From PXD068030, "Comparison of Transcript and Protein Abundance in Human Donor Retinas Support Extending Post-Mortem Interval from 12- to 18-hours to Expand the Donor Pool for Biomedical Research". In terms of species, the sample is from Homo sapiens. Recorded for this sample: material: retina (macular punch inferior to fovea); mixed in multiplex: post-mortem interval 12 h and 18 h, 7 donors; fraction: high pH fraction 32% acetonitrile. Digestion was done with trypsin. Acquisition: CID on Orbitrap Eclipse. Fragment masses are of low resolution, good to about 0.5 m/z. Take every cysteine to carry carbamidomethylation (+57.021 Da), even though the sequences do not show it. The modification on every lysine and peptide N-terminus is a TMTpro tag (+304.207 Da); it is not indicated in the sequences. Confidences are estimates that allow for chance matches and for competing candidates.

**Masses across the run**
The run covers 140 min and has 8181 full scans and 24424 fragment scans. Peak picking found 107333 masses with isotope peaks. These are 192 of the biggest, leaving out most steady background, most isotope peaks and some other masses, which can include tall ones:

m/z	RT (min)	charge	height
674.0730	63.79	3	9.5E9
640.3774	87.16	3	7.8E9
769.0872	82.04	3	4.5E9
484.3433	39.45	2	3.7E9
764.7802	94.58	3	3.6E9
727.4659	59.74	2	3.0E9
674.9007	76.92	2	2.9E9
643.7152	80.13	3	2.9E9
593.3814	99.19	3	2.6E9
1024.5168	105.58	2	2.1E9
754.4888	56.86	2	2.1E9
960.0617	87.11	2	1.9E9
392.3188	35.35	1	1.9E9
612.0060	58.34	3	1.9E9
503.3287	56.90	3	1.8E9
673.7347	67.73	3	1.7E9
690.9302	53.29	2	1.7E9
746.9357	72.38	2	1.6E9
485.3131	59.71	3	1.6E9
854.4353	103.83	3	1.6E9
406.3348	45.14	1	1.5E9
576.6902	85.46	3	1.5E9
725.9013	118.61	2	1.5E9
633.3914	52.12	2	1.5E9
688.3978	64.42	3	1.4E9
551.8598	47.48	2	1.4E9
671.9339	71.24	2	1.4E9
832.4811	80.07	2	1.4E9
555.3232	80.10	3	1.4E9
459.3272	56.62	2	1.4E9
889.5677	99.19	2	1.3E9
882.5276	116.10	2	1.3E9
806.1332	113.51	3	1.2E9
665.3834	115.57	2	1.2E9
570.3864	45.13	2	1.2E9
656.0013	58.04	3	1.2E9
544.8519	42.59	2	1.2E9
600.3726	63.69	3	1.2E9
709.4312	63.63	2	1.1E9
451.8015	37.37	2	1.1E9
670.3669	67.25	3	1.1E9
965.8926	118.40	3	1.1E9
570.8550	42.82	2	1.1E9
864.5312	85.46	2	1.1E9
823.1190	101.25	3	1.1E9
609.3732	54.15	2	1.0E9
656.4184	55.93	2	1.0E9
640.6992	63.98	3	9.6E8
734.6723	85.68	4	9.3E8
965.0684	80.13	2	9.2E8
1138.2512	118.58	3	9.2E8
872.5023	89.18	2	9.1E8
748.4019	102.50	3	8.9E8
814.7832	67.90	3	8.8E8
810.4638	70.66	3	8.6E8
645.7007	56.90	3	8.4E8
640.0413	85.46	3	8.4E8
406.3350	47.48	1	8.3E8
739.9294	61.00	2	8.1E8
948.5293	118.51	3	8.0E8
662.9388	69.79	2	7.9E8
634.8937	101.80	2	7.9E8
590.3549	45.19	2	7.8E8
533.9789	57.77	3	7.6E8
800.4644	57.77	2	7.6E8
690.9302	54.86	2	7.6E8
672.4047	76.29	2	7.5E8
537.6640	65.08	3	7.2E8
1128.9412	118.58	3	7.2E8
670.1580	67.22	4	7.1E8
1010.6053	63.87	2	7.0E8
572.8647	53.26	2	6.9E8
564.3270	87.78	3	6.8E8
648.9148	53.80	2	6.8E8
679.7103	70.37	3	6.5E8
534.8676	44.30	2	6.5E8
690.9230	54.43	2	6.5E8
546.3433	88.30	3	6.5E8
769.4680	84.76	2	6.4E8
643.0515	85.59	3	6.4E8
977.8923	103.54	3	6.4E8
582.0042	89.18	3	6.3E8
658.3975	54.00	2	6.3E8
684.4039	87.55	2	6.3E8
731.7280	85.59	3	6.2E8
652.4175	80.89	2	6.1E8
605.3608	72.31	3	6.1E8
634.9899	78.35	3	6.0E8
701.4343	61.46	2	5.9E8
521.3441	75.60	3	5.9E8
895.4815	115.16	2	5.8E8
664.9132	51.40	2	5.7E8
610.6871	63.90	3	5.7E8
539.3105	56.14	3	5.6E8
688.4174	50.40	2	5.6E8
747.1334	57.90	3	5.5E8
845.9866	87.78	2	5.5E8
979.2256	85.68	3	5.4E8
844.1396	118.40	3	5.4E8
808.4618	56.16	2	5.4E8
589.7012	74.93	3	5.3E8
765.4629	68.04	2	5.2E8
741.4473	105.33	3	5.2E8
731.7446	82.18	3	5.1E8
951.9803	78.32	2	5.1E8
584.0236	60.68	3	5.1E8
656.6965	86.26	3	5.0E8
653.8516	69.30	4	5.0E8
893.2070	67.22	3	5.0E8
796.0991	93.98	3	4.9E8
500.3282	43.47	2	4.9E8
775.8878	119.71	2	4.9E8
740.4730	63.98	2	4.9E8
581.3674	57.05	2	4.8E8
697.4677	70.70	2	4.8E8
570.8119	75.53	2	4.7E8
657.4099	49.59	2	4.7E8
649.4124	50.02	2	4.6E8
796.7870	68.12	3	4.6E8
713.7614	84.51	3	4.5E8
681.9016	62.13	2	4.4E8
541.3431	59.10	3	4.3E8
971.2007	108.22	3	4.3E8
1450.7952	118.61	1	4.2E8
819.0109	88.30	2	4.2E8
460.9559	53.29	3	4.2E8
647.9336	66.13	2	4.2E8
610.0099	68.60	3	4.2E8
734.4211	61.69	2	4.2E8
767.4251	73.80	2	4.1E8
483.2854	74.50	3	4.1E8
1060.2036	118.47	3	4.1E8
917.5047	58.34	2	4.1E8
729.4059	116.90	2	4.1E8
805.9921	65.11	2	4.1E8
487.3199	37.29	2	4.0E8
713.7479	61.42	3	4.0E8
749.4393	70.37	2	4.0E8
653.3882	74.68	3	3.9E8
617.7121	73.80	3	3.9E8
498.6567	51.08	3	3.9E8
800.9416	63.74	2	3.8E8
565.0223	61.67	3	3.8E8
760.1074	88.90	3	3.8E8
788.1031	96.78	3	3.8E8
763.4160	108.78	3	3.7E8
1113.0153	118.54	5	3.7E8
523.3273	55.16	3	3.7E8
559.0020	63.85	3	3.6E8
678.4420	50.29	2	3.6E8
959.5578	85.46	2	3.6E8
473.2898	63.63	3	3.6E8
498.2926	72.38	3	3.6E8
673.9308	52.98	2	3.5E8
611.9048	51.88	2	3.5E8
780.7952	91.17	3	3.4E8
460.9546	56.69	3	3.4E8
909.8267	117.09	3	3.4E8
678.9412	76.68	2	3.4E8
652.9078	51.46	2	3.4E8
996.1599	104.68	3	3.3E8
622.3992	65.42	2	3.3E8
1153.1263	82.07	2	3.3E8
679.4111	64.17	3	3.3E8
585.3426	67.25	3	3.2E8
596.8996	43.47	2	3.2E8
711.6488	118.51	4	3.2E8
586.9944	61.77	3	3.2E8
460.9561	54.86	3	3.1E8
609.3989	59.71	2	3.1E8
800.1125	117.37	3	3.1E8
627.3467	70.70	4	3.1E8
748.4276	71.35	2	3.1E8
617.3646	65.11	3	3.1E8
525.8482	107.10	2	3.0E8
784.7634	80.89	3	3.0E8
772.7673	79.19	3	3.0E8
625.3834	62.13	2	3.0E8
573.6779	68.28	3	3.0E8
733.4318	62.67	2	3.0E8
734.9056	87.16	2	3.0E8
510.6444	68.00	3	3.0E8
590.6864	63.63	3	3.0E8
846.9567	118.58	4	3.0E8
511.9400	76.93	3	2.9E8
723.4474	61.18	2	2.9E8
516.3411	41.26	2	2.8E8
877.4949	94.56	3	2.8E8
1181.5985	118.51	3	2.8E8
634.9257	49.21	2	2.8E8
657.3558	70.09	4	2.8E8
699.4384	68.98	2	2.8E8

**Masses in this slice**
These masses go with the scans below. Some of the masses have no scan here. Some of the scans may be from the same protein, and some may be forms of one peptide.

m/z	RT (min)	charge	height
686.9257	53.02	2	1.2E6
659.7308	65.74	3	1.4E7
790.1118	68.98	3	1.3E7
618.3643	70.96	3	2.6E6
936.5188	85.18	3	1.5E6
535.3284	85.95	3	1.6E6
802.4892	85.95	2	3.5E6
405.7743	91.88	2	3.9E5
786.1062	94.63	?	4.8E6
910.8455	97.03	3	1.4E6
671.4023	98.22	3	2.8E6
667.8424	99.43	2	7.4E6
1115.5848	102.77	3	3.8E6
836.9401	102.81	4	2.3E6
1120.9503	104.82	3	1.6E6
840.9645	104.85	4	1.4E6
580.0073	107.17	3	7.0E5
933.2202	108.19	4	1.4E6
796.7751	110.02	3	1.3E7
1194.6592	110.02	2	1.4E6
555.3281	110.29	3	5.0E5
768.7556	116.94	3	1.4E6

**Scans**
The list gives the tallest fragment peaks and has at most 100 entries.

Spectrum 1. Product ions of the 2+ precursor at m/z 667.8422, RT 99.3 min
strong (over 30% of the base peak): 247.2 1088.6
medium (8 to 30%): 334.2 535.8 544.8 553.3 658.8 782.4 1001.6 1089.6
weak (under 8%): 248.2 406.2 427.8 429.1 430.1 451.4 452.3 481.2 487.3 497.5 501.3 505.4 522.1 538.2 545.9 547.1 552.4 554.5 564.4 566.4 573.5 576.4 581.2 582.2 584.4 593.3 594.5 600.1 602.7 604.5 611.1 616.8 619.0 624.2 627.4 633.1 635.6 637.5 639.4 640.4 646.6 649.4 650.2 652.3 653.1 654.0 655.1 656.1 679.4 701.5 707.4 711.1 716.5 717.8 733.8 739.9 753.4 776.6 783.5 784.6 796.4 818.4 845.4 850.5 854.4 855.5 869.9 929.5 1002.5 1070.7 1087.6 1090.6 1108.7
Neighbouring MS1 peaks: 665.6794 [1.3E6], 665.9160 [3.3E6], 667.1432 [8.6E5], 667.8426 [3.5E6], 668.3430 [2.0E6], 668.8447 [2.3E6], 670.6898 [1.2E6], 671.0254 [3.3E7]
Matches:
- TFPGFFSPM: confident
Fragment assignments:
| m/z | ion |
|---|---|
| 247.2 | y2 |
| 334.2 | y3 |
| 481.2 | y4 |
| 553.3 | b2 |
| 658.8 | parent-H2O++ |
| 782.4 | y7 |
| 783.5 | y7 M+1 |
| 854.4 | b5 |
| 855.5 | b5 M+1 |
| 929.5 | y8 |
| 1001.6 | b6 |
| 1002.5 | b6 M+1 |
| 1088.6 | b7 |
| 1089.6 | b7 M+1 |

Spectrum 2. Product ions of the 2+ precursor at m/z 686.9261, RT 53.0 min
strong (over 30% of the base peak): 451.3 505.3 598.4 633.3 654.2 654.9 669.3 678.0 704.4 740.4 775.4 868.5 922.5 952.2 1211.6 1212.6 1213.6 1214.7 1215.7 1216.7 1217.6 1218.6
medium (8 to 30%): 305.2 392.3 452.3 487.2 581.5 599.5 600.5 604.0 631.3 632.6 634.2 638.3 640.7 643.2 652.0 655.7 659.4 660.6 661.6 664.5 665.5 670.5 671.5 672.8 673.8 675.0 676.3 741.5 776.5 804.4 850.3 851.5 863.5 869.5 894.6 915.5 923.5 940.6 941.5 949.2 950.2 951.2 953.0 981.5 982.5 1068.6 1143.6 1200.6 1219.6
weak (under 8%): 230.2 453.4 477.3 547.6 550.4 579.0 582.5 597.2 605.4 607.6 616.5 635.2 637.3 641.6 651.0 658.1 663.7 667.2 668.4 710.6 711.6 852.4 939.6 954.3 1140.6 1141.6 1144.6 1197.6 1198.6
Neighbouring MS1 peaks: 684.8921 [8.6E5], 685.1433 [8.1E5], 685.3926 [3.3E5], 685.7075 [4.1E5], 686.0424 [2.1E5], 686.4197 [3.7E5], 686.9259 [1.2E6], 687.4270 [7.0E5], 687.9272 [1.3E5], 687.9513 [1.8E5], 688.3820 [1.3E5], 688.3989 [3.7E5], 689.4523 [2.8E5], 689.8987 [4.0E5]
Matches:
- SIQAAFK: confident
Fragment assignments:
| m/z | ion |
|---|---|
| 392.3 | b1 |
| 451.3 | y1 |
| 452.3 | y1 M+1 |
| 477.3 | a2 |
| 487.2 | b2-H2O |
| 505.3 | b2 |
| 598.4 | y2 |
| 599.5 | y2 M+1 |
| 605.4 | a3 |
| 633.3 | b3 |
| 634.2 | b3 M+1 |
| 669.3 | y3 |
| 670.5 | y3 M+1 |
| 678.0 | parent-H2O++ |
| 704.4 | b4 |
| 740.4 | y4 |
| 741.5 | y4 M+1 |
| 775.4 | b5 |
| 776.5 | b5 M+1 |
| 851.5 | y5-NH3 |
| 852.4 | y5-NH3 M+1 |
| 868.5 | y5 |
| 869.5 | y5 M+1 |
| 922.5 | b6 |
| 923.5 | b6 M+1 |
| 981.5 | y6 |
| 982.5 | y6 M+1 |

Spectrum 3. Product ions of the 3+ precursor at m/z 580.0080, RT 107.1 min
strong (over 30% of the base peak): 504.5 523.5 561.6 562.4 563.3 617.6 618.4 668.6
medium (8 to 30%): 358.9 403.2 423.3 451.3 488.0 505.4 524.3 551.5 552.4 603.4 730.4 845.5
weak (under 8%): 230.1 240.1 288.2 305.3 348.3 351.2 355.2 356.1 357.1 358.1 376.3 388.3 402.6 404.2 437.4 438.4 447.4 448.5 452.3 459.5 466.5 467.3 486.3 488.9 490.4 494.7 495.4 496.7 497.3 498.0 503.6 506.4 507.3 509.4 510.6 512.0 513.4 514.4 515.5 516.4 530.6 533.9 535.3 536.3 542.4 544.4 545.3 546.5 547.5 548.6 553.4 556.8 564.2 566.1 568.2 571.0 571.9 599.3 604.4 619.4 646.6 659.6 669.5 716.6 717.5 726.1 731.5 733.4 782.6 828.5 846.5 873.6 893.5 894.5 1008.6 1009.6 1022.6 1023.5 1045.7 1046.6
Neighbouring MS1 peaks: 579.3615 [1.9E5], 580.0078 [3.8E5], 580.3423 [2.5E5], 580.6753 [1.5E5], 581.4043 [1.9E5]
Matches:
- GQLLEYILTDLR: confident
Fragment assignments:
| m/z | ion |
|---|---|
| 288.2 | y2 |
| 358.9 | b4++ |
| 403.2 | y3 |
| 404.2 | y3 M+1 |
| 423.3 | b5++ |
| 486.3 | y4-H2O |
| 490.4 | b2 |
| 504.5 | b6++ or y4 |
| 552.4 | b7-H2O++ |
| 561.6 | b7++ |
| 599.3 | y5-H2O |
| 603.4 | b3 |
| 604.4 | b3 M+1 |
| 617.6 | b8++ |
| 668.6 | b9++ |
| 730.4 | y6 |
| 731.5 | y6 M+1 |
| 845.5 | b5 |
| 846.5 | b5 M+1 |
| 893.5 | y7 |
| 894.5 | y7 M+1 |
| 1008.6 | b6 |
| 1009.6 | b6 M+1 |
| 1022.6 | y8 |
| 1023.5 | y8 M+1 |

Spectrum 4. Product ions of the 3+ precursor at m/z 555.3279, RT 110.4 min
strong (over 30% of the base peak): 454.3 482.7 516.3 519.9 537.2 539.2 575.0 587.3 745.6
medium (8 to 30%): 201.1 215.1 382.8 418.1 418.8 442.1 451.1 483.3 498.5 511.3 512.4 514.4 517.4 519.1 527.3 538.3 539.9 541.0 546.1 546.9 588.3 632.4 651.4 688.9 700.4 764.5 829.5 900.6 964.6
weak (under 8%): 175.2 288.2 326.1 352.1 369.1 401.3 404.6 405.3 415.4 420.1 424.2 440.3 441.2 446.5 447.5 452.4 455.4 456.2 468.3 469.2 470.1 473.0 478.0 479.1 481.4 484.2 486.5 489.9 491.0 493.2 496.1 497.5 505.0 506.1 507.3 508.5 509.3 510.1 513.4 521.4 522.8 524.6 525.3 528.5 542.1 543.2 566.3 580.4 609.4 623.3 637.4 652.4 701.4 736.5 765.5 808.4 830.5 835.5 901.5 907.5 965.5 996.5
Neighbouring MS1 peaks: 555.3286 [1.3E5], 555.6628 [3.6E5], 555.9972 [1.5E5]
Matches:
- FQALAEIADILR: confident
Fragment assignments:
| m/z | ion |
|---|---|
| 175.2 | y1 |
| 201.1 | y3++ |
| 288.2 | y2 |
| 401.3 | y3 |
| 415.4 | y7++ |
| 451.1 | y8++ |
| 452.4 | b1 |
| 482.7 | b6++ |
| 498.5 | y9-H2O++ |
| 507.3 | y9++ |
| 516.3 | y4 |
| 517.4 | y4 M+1 |
| 539.2 | b7++ |
| 575.0 | b8++ |
| 580.4 | b2 |
| 587.3 | y5 |
| 588.3 | y5 M+1 |
| 632.4 | b9++ |
| 651.4 | b3 |
| 652.4 | b3 M+1 |
| 688.9 | b10++ |
| 700.4 | y6 |
| 701.4 | y6 M+1 |
| 745.6 | b11++ |
| 764.5 | b4 |
| 765.5 | b4 M+1 |
| 829.5 | y7 |
| 830.5 | y7 M+1 |
| 835.5 | b5 |
| 900.6 | y8 |
| 901.5 | y8 M+1 |
| 964.6 | b6 |
| 965.5 | b6 M+1 |

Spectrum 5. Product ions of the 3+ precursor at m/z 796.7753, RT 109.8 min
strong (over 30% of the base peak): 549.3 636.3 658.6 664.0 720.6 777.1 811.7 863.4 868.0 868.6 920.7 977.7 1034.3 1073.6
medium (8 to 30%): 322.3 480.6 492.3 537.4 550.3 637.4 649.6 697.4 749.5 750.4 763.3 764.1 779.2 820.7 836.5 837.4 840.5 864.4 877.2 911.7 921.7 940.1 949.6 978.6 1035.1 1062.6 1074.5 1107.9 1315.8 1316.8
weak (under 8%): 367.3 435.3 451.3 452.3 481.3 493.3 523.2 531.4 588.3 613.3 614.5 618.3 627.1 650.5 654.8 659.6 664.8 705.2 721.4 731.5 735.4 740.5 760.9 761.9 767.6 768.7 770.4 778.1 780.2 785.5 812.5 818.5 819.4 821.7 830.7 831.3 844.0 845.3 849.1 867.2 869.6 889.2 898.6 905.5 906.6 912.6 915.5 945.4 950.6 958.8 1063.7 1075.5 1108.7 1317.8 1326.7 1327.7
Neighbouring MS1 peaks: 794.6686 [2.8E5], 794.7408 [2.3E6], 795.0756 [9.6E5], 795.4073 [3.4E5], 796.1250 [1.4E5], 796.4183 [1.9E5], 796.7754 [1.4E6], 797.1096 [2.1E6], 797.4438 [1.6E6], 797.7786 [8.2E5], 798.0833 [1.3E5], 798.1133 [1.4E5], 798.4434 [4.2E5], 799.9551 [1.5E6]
Matches:
- AEDDQPLPGVLLSLSGGLFR: confident
Fragment assignments:
| m/z | ion |
|---|---|
| 322.3 | y2 |
| 435.3 | y3 |
| 492.3 | y4 |
| 493.3 | y4 M+1 |
| 537.4 | b7++ |
| 549.3 | y5 |
| 550.3 | y5 M+1 |
| 636.3 | y6 |
| 637.4 | y6 M+1 |
| 649.6 | y13-H2O++ |
| 658.6 | y13++ |
| 664.0 | b10++ |
| 720.6 | b11++ |
| 731.5 | y7-H2O |
| 735.4 | b4 |
| 749.5 | y7 |
| 750.4 | y7 M+1 |
| 763.3 | y15++ |
| 777.1 | b12++ |
| 811.7 | b13-H2O++ |
| 820.7 | b13++ |
| 836.5 | y8 |
| 837.4 | y8 M+1 |
| 863.4 | b5 |
| 864.4 | b5 M+1 |
| 868.0 | b14-H2O++ |
| 877.2 | b14++ |
| 911.7 | b15-H2O++ |
| 920.7 | b15++ |
| 940.1 | b16-H2O++ |
| 949.6 | y9 |
| 950.6 | y9 M+1 |
| 977.7 | b17++ |
| 1034.3 | b18++ |
| 1062.6 | y10 |
| 1063.7 | y10 M+1 |
| 1073.6 | b7 |
| 1074.5 | b7 M+1 |
| 1107.9 | b19++ |
| 1315.8 | y13 |
| 1316.8 | y13 M+1 |
| 1326.7 | b10 |
| 1327.7 | b10 M+1 |

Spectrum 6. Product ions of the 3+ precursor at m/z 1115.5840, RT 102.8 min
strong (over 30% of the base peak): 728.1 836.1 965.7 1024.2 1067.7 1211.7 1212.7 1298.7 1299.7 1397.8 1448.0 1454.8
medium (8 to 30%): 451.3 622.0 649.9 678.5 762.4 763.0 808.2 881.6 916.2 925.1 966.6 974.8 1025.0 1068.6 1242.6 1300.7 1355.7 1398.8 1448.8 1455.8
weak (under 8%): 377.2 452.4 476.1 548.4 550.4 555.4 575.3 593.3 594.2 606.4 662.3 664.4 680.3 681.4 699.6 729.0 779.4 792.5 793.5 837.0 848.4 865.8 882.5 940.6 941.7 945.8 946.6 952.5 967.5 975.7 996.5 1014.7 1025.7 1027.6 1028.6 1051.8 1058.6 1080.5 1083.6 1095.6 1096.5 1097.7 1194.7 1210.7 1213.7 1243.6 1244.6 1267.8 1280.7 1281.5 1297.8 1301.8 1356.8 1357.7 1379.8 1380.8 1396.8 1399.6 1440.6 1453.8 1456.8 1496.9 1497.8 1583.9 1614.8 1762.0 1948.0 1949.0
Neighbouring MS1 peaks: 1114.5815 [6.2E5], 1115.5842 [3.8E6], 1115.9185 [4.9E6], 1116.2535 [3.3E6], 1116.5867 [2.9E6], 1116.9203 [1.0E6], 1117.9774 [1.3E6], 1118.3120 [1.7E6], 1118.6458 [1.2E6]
Matches:
- SYPQTDVFLVCFSVVSPSSFENVK: confident
Fragment assignments:
| m/z | ion |
|---|---|
| 451.3 | y1 |
| 452.4 | y1 M+1 |
| 550.4 | y2 |
| 555.4 | b2 |
| 606.4 | y8++ |
| 622.0 | b8++ |
| 649.9 | y9++ |
| 664.4 | y3 |
| 678.5 | b9++ |
| 699.6 | y10++ |
| 728.1 | b10++ |
| 762.4 | b4-H2O |
| 792.5 | y12++ |
| 793.5 | y4 |
| 808.2 | b11++ |
| 881.6 | b12++ |
| 916.2 | b13-H2O++ |
| 925.1 | b13++ |
| 940.6 | y5 |
| 941.7 | y5 M+1 |
| 965.7 | b14-H2O++ |
| 974.8 | b14++ |
| 996.5 | b6 |
| 1024.2 | b15++ |
| 1027.6 | y6 |
| 1028.6 | y6 M+1 |
| 1058.6 | b16-H2O++ |
| 1067.7 | b16++ |
| 1095.6 | b7 |
| 1096.5 | b7 M+1 |
| 1211.7 | y8 |
| 1212.7 | y8 M+1 |
| 1242.6 | b8 |
| 1243.6 | b8 M+1 |
| 1298.7 | y9 |
| 1299.7 | y9 M+1 |
| 1355.7 | b9 |
| 1356.8 | b9 M+1 |
| 1379.8 | y10-H2O |
| 1397.8 | y10 |
| 1398.8 | y10 M+1 |
| 1448.0 | b23++ |
| 1454.8 | b10 |
| 1455.8 | b10 M+1 |
| 1496.9 | y11 |
| 1497.8 | y11 M+1 |
| 1583.9 | y12 |
| 1614.8 | b11 |
| 1762.0 | b12 |
| 1948.0 | b14 |
| 1949.0 | b14 M+1 |

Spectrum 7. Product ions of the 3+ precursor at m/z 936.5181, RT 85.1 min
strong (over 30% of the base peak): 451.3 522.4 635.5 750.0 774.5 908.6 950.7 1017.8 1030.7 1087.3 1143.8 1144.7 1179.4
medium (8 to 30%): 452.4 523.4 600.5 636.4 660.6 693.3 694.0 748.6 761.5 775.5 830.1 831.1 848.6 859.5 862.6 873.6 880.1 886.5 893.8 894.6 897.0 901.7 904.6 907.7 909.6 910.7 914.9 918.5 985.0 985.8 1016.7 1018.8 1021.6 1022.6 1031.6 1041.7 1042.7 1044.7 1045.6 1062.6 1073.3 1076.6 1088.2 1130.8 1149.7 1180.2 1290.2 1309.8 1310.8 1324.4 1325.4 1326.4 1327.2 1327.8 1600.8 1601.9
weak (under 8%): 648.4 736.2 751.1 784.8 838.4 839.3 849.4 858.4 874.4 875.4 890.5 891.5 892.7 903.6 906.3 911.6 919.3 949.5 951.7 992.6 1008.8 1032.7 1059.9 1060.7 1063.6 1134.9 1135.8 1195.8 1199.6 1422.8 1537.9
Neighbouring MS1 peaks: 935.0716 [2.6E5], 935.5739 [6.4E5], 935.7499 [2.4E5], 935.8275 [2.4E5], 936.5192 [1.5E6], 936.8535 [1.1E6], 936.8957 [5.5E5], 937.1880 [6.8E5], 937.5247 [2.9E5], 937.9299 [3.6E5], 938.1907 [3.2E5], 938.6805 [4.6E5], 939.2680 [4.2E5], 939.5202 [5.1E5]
Matches:
- TNQLTSIHADLCQLCLLAK: confident
Fragment assignments:
| m/z | ion |
|---|---|
| 451.3 | y1 |
| 452.4 | y1 M+1 |
| 522.4 | y2 |
| 523.4 | y2 M+1 |
| 600.5 | b8++ |
| 635.5 | y3 |
| 636.4 | y3 M+1 |
| 648.4 | b3 |
| 693.3 | b10++ |
| 748.6 | y4 |
| 750.0 | b11++ |
| 761.5 | b4 |
| 830.1 | b12++ |
| 862.6 | b5 |
| 873.6 | y12++ |
| 890.5 | y5-H2O |
| 891.5 | y5-NH3 |
| 908.6 | y5 |
| 909.6 | y5 M+1 |
| 949.5 | b6 |
| 950.7 | b14++ |
| 1021.6 | y6 |
| 1022.6 | y6 M+1 |
| 1030.7 | b15++ |
| 1044.7 | b7-H2O |
| 1062.6 | b7 |
| 1063.6 | b7 M+1 |
| 1087.3 | b16++ |
| 1143.8 | b17++ |
| 1149.7 | y7 |
| 1179.4 | b18++ |
| 1199.6 | b8 |
| 1309.8 | y8 |
| 1310.8 | y8 M+1 |
| 1422.8 | y9 |
| 1537.9 | y10 |

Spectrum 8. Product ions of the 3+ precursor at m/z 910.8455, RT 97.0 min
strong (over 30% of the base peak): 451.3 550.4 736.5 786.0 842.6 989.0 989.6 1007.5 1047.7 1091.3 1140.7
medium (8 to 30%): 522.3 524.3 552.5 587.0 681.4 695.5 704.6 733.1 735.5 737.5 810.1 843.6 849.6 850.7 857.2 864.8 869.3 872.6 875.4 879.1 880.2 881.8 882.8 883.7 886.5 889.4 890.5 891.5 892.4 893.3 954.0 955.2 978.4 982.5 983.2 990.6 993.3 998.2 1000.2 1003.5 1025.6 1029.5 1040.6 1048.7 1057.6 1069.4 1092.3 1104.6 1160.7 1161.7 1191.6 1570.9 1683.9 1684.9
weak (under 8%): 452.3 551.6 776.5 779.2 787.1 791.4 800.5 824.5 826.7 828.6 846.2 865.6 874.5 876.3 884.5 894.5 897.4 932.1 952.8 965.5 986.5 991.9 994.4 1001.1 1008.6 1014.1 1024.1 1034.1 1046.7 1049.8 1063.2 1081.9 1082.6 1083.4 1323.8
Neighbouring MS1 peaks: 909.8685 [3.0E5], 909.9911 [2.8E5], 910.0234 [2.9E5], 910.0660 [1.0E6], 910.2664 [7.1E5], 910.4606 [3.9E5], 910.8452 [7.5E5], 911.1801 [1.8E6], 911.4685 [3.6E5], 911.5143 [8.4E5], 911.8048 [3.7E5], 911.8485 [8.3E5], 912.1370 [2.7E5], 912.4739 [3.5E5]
Matches:
- DLSGNVITSSEYLPTLWVK: confident
Fragment assignments:
| m/z | ion |
|---|---|
| 451.3 | y1 |
| 452.3 | y1 M+1 |
| 524.3 | y6++ |
| 550.4 | y2 |
| 551.6 | y2 M+1 |
| 695.5 | b11-H2O++ |
| 704.6 | b11++ |
| 736.5 | y3 |
| 737.5 | y3 M+1 |
| 786.0 | b12++ |
| 791.4 | b5 |
| 842.6 | b13++ |
| 849.6 | y4 |
| 864.8 | y12++ |
| 872.6 | b6-H2O |
| 986.5 | b7-NH3 |
| 989.0 | b16-H2O++ |
| 998.2 | b16++ |
| 1003.5 | b7 |
| 1047.7 | y6 |
| 1048.7 | y6 M+1 |
| 1091.3 | b17++ |
| 1104.6 | b8 |
| 1140.7 | b18++ |
| 1160.7 | y7 |
| 1161.7 | y7 M+1 |
| 1191.6 | b9 |
| 1323.8 | y8 |
| 1570.9 | b12 |
| 1683.9 | b13 |
| 1684.9 | b13 M+1 |

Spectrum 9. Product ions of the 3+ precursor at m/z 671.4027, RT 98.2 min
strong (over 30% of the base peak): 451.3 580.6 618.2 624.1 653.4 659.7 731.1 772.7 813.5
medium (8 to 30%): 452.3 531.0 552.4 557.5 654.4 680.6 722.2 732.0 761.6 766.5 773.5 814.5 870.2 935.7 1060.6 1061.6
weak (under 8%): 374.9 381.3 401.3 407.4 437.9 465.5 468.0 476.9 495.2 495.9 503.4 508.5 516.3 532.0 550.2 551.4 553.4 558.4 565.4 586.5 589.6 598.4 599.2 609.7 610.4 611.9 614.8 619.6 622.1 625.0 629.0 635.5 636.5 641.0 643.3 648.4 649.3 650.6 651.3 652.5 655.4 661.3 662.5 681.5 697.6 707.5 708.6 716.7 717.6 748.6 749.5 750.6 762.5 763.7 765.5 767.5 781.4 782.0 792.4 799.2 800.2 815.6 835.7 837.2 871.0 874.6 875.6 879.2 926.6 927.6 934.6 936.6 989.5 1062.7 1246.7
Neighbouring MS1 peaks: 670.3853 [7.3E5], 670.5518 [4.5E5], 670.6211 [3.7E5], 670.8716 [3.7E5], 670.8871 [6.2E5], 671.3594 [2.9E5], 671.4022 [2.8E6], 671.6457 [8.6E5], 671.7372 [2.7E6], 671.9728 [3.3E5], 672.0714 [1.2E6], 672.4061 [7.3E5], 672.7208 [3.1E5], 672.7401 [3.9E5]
Matches:
- ETLLLDAWLTTK: confident
Fragment assignments:
| m/z | ion |
|---|---|
| 451.3 | y1 |
| 452.3 | y1 M+1 |
| 531.0 | b7++ |
| 552.4 | y2 |
| 553.4 | y2 M+1 |
| 624.1 | b8++ |
| 635.5 | y3-H2O |
| 648.4 | b3 |
| 653.4 | y3 |
| 654.4 | y3 M+1 |
| 680.6 | b9++ |
| 722.2 | b10-H2O++ |
| 731.1 | b10++ |
| 766.5 | y4 |
| 767.5 | y4 M+1 |
| 772.7 | b11-H2O++ |
| 874.6 | b5 |
| 875.6 | b5 M+1 |
| 1060.6 | b7 |
| 1061.6 | b7 M+1 |
| 1246.7 | b8 |

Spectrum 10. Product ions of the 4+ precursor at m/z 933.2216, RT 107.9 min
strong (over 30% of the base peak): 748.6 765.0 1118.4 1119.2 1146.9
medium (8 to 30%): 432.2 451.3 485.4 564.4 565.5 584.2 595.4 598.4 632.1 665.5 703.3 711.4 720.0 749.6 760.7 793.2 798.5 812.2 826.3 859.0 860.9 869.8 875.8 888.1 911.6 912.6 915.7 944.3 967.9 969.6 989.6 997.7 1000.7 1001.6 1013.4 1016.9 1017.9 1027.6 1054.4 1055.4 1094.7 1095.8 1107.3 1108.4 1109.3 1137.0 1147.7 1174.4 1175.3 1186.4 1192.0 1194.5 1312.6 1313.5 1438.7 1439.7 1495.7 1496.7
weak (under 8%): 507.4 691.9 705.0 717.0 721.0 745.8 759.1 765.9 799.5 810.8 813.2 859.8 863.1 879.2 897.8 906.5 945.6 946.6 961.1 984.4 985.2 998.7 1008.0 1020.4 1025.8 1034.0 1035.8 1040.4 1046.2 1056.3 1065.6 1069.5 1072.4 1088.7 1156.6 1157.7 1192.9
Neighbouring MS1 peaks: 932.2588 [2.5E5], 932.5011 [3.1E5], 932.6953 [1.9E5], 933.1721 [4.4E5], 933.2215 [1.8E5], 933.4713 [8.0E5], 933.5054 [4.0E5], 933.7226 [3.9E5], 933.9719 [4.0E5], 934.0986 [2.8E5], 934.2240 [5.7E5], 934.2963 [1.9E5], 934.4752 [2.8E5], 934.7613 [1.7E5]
Matches:
- MTKPPVQEMVDELQGPFSYDFSYWAR: confident
Fragment assignments:
| m/z | ion |
|---|---|
| 432.2 | y3 |
| 485.4 | b3++ |
| 595.4 | y4 |
| 632.1 | b6++ |
| 720.0 | y11++ |
| 748.6 | y12++ |
| 760.7 | b8++ |
| 875.8 | b10++ |
| 944.3 | y7 |
| 969.6 | b3 |
| 997.7 | b12++ |
| 1040.4 | y17++ |
| 1054.4 | b13++ |
| 1107.3 | y8 |
| 1109.3 | b14-H2O++ |
| 1118.4 | b14++ |
| 1146.9 | b15++ |
| 1194.5 | y9 |
| 1312.6 | b18++ |
| 1438.7 | y11 |
| 1439.7 | y11 M+1 |
| 1495.7 | y12 |
| 1496.7 | y12 M+1 |

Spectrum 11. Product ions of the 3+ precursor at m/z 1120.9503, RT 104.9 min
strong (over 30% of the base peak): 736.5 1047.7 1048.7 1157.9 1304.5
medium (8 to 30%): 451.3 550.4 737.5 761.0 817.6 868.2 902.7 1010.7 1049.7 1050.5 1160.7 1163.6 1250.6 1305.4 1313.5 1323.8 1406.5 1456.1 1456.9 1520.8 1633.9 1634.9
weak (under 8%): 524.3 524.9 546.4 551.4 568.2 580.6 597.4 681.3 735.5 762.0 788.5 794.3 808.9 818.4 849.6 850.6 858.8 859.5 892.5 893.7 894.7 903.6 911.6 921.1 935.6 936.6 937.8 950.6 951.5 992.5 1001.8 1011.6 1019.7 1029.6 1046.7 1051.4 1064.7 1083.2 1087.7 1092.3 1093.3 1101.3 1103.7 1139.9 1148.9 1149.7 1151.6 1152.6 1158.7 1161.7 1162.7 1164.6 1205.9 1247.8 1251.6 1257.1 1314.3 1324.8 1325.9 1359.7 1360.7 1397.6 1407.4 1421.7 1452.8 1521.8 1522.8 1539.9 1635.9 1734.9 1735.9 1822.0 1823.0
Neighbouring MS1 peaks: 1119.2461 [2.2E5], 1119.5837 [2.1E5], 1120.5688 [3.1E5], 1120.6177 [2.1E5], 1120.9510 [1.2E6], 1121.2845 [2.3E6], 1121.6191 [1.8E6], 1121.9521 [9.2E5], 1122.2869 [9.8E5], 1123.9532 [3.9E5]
Against scan 8, this peptide measures about 630.31 Da heavier. Shared peaks include scan 8's y1, y2, y3, y4, y6, y6++, y7 and y8. Shifted by that mass, divided by the ion's charge: scan 8's b5 to 1421.7 (b10 here), b7 to 1633.9 (b12 here), b8 to 1734.9 (b13 here), b9 to 1822.0 (b14 here), b13++ to 1157.9 (b18++ here).
Matches:
- QINQFDLSGNVITSSEYLPTLWVK: confident
Fragment assignments:
| m/z | ion |
|---|---|
| 451.3 | y1 |
| 524.3 | y6++ |
| 546.4 | b2 |
| 550.4 | y2 |
| 551.4 | y2 M+1 |
| 736.5 | y3 |
| 737.5 | y3 M+1 |
| 761.0 | b11++ |
| 788.5 | b4 |
| 817.6 | b12++ |
| 849.6 | y4 |
| 868.2 | b13++ |
| 902.7 | b14-H2O++ |
| 911.6 | b14++ |
| 921.1 | y13++ |
| 935.6 | b5 |
| 936.6 | b5 M+1 |
| 950.6 | y5 |
| 1010.7 | b16-H2O++ |
| 1029.6 | y6-H2O |
| 1047.7 | y6 |
| 1048.7 | y6 M+1 |
| 1157.9 | b18++ |
| 1160.7 | y7 |
| 1161.7 | y7 M+1 |
| 1163.6 | b7 |
| 1164.6 | b7 M+1 |
| 1250.6 | b8 |
| 1251.6 | b8 M+1 |
| 1304.5 | b21-H2O++ |
| 1313.5 | b21++ |
| 1323.8 | y8 |
| 1324.8 | y8 M+1 |
| 1406.5 | b22++ |
| 1421.7 | b10 |
| 1452.8 | y9 |
| 1456.1 | b23++ or y23-H2O++ |
| 1520.8 | b11 |
| 1539.9 | y10 |
| 1633.9 | b12 |
| 1634.9 | b12 M+1 |
| 1734.9 | b13 |
| 1735.9 | b13 M+1 |
| 1822.0 | b14 |

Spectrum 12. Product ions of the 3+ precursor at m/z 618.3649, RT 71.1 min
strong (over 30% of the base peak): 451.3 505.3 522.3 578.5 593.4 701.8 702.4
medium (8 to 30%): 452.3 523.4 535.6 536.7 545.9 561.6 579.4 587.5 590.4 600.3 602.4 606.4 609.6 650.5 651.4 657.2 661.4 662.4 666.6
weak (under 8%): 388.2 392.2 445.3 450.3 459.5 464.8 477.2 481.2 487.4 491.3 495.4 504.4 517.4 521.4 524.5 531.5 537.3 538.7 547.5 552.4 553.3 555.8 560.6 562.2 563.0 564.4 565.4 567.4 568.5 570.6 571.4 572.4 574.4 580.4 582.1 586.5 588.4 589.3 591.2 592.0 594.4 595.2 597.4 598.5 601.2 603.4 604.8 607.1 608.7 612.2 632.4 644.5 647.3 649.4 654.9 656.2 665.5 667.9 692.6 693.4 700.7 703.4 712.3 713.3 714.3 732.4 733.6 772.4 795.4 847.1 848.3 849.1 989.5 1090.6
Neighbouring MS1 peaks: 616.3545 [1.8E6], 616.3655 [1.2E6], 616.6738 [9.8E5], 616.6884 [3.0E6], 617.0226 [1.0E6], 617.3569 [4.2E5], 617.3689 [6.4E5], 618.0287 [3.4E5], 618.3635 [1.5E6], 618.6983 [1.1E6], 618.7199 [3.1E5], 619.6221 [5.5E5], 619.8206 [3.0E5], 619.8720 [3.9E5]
Matches:
- VQEAWATLQAK: confident
Fragment assignments:
| m/z | ion |
|---|---|
| 451.3 | y1 |
| 452.3 | y1 M+1 |
| 505.3 | y2-NH3 |
| 522.3 | y2 |
| 523.4 | y2 M+1 |
| 545.9 | b7++ |
| 561.6 | y7++ |
| 593.4 | b8-H2O++ |
| 602.4 | b8++ |
| 650.5 | y3 |
| 651.4 | y3 M+1 |
| 661.4 | b3 or y9++ |
| 666.6 | b9++ |
| 701.8 | b10++ |
| 732.4 | b4 |
| 989.5 | b6 |
| 1090.6 | b7 |

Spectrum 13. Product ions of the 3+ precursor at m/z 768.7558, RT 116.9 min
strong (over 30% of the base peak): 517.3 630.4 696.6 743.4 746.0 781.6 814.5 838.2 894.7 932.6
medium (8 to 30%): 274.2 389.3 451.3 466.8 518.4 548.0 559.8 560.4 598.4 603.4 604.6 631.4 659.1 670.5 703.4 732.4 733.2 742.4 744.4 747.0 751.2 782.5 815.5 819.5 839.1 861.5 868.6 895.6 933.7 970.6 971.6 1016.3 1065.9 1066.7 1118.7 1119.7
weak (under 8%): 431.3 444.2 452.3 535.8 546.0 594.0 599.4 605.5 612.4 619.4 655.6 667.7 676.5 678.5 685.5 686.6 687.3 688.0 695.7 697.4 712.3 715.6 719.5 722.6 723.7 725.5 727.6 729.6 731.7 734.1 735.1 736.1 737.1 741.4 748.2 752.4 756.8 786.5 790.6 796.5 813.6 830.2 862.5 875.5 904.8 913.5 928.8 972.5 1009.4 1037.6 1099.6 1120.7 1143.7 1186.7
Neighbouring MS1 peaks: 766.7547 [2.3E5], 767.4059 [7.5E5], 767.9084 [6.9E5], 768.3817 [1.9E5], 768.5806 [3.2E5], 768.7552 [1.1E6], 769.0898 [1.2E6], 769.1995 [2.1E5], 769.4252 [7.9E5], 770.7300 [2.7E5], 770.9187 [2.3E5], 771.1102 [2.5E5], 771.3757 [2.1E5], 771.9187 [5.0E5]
Matches:
- SNILEAWSEGVALLQDVR: confident
Fragment assignments:
| m/z | ion |
|---|---|
| 274.2 | y2 |
| 389.3 | y3 |
| 517.3 | y4 |
| 518.4 | y4 M+1 |
| 594.0 | y11++ |
| 612.4 | y5-H2O |
| 619.4 | b3 |
| 630.4 | y5 |
| 631.4 | y5 M+1 |
| 659.1 | b9-H2O++ |
| 696.6 | b10++ |
| 722.6 | y13++ |
| 725.5 | y6-H2O |
| 732.4 | b4 |
| 743.4 | y6 |
| 744.4 | y6 M+1 |
| 746.0 | b11++ |
| 781.6 | b12++ |
| 796.5 | y7-H2O |
| 814.5 | y7 |
| 815.5 | y7 M+1 |
| 838.2 | b13++ |
| 861.5 | b5 |
| 862.5 | b5 M+1 |
| 894.7 | b14++ |
| 913.5 | y8 |
| 932.6 | b6 |
| 933.7 | b6 M+1 |
| 970.6 | y9 |
| 971.6 | y9 M+1 |
| 1016.3 | b16++ |
| 1065.9 | b17++ |
| 1099.6 | y10 |
| 1118.7 | b7 |
| 1119.7 | b7 M+1 |
| 1186.7 | y11 |

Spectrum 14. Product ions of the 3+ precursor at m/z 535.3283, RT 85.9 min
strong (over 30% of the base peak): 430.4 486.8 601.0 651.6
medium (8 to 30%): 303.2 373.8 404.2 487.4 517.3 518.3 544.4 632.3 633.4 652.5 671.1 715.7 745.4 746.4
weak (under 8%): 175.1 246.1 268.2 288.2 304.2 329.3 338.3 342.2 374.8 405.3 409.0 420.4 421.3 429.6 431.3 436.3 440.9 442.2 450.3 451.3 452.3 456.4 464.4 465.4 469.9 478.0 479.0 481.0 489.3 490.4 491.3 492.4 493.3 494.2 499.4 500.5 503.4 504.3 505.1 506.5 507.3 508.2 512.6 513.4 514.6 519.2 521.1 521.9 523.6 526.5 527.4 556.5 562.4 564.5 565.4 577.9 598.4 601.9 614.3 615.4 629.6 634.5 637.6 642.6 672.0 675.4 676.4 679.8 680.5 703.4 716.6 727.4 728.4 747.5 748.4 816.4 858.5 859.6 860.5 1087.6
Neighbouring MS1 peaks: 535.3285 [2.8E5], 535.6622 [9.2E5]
Matches:
- VASIALLDLTGAR: confident
Fragment assignments:
| m/z | ion |
|---|---|
| 246.1 | y2 |
| 303.2 | y3 |
| 404.2 | y4 |
| 405.3 | y4 M+1 |
| 430.4 | b6++ |
| 465.4 | y9++ |
| 486.8 | b7++ |
| 499.4 | y5-H2O |
| 517.3 | y5 |
| 544.4 | b8++ or b3-H2O |
| 601.0 | y12++ or b9++ |
| 614.3 | y6-H2O |
| 615.4 | y6-H2O M+1 |
| 632.3 | y6 |
| 633.4 | y6 M+1 |
| 651.6 | b10++ |
| 671.1 | b11-H2O++ |
| 675.4 | b4 |
| 676.4 | b4 M+1 |
| 715.7 | b12++ |
| 727.4 | y7-H2O |
| 728.4 | y7-H2O M+1 |
| 745.4 | y7 |
| 746.4 | b5 |
| 747.5 | b5 M+1 |
| 858.5 | y8 |
| 859.6 | b6 |
| 860.5 | b6 M+1 |

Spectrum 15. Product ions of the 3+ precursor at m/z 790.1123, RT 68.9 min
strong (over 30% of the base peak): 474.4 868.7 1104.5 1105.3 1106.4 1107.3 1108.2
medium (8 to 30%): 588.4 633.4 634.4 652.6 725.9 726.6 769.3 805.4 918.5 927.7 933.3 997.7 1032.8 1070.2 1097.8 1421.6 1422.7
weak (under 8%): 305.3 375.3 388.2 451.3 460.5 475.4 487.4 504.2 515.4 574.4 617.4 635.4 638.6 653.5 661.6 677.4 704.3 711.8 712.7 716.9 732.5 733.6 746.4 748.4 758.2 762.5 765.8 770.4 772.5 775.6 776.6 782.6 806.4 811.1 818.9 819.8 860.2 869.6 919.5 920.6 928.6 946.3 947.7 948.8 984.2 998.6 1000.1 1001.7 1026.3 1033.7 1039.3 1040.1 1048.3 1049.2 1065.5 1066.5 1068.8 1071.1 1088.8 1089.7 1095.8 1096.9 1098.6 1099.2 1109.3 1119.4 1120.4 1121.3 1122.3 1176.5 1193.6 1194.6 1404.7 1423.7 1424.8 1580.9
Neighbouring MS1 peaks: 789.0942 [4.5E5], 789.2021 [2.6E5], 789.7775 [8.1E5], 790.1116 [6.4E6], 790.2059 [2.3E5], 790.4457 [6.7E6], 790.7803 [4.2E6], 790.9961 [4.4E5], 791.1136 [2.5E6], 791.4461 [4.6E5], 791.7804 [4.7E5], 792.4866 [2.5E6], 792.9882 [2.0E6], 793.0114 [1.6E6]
Matches:
- PIKPMQFLGDEETVR: confident
Fragment assignments:
| m/z | ion |
|---|---|
| 375.3 | y3 |
| 474.4 | b3++ |
| 487.4 | a2 |
| 504.2 | y4 |
| 515.4 | b2 |
| 588.4 | b5++ or y10-H2O++ |
| 633.4 | y5 |
| 634.4 | y5 M+1 |
| 652.6 | b6++ |
| 725.9 | b7++ |
| 748.4 | y6 |
| 805.4 | y7 |
| 806.4 | y7 M+1 |
| 811.1 | b9++ |
| 868.7 | b10++ |
| 918.5 | y8 |
| 919.5 | y8 M+1 |
| 927.7 | y13++ |
| 933.3 | b11++ |
| 947.7 | b3 |
| 948.8 | b3 M+1 |
| 984.2 | y14++ |
| 997.7 | b12++ |
| 1065.5 | y9 |
| 1066.5 | y9 M+1 |
| 1097.8 | b14++ |
| 1193.6 | y10 |
| 1194.6 | y10 M+1 |
| 1421.6 | y12 |
| 1422.7 | y12 M+1 |

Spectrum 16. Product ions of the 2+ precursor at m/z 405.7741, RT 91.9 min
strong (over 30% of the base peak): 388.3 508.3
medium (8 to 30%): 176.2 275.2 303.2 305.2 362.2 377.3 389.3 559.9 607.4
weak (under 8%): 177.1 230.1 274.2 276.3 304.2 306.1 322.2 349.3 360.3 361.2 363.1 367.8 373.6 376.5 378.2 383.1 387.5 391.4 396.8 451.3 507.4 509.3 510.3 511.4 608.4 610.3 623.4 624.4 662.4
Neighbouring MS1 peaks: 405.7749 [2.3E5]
Matches: no confident match

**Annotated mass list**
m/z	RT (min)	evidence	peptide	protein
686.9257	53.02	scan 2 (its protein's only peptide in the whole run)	SIQAAFK	VRK3 (rests on one peptide)
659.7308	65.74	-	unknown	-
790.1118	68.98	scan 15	PIKPMQFLGDEETVR	PGAM1
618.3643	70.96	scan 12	VQEAWATLQAK	SPTBN5
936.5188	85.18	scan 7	TNQLTSIHADLCQLCLLAK	COPS3
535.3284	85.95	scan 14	VASIALLDLTGAR	SPTBN5
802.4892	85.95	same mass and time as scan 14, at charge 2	VASIALLDLTGAR	SPTBN5
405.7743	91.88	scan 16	unknown	-
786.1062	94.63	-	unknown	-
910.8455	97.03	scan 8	DLSGNVITSSEYLPTLWVK	NOMO1 (or a close relative)
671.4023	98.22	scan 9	ETLLLDAWLTTK	SPTBN5
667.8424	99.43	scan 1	TFPGFFSPM	FGA
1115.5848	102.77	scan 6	SYPQTDVFLVCFSVVSPSSFENVK	CDC42
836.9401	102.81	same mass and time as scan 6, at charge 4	SYPQTDVFLVCFSVVSPSSFENVK	CDC42
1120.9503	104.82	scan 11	QINQFDLSGNVITSSEYLPTLWVK	NOMO1 (or a close relative)
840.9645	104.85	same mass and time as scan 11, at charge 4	QINQFDLSGNVITSSEYLPTLWVK	NOMO1 (or a close relative)
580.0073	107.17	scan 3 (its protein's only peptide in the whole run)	GQLLEYILTDLR	MDGA1 (rests on one peptide)
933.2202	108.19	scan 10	MTKPPVQEMVDELQGPFSYDFSYWAR	NOMO1 (or a close relative)
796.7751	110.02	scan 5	AEDDQPLPGVLLSLSGGLFR	NOMO1 (or a close relative)
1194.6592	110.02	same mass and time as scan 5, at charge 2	AEDDQPLPGVLLSLSGGLFR	NOMO1 (or a close relative)
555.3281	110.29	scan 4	FQALAEIADILR	SPTBN5
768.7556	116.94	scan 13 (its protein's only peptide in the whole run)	SNILEAWSEGVALLQDVR	SPINDOC (rests on one peptide)

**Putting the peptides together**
- Scans 4, 9, 12 and 14: 4 peptides of Spectrin beta chain, non-erythrocytic 5 (SPTBN5, Q9NRC6). These scans cover residues 483-494, 3113-3124, 3292-3302 and 3583-3595 of its 3674 residues.
- Scans 5, 8, 10 and 11: 4 peptides of BOS complex subunit NOMO1 (NOMO1, Q15155). These scans cover residues 733-758, 884-903 and 1053-1076 of its 1222 residues. Each could also come from a close relative.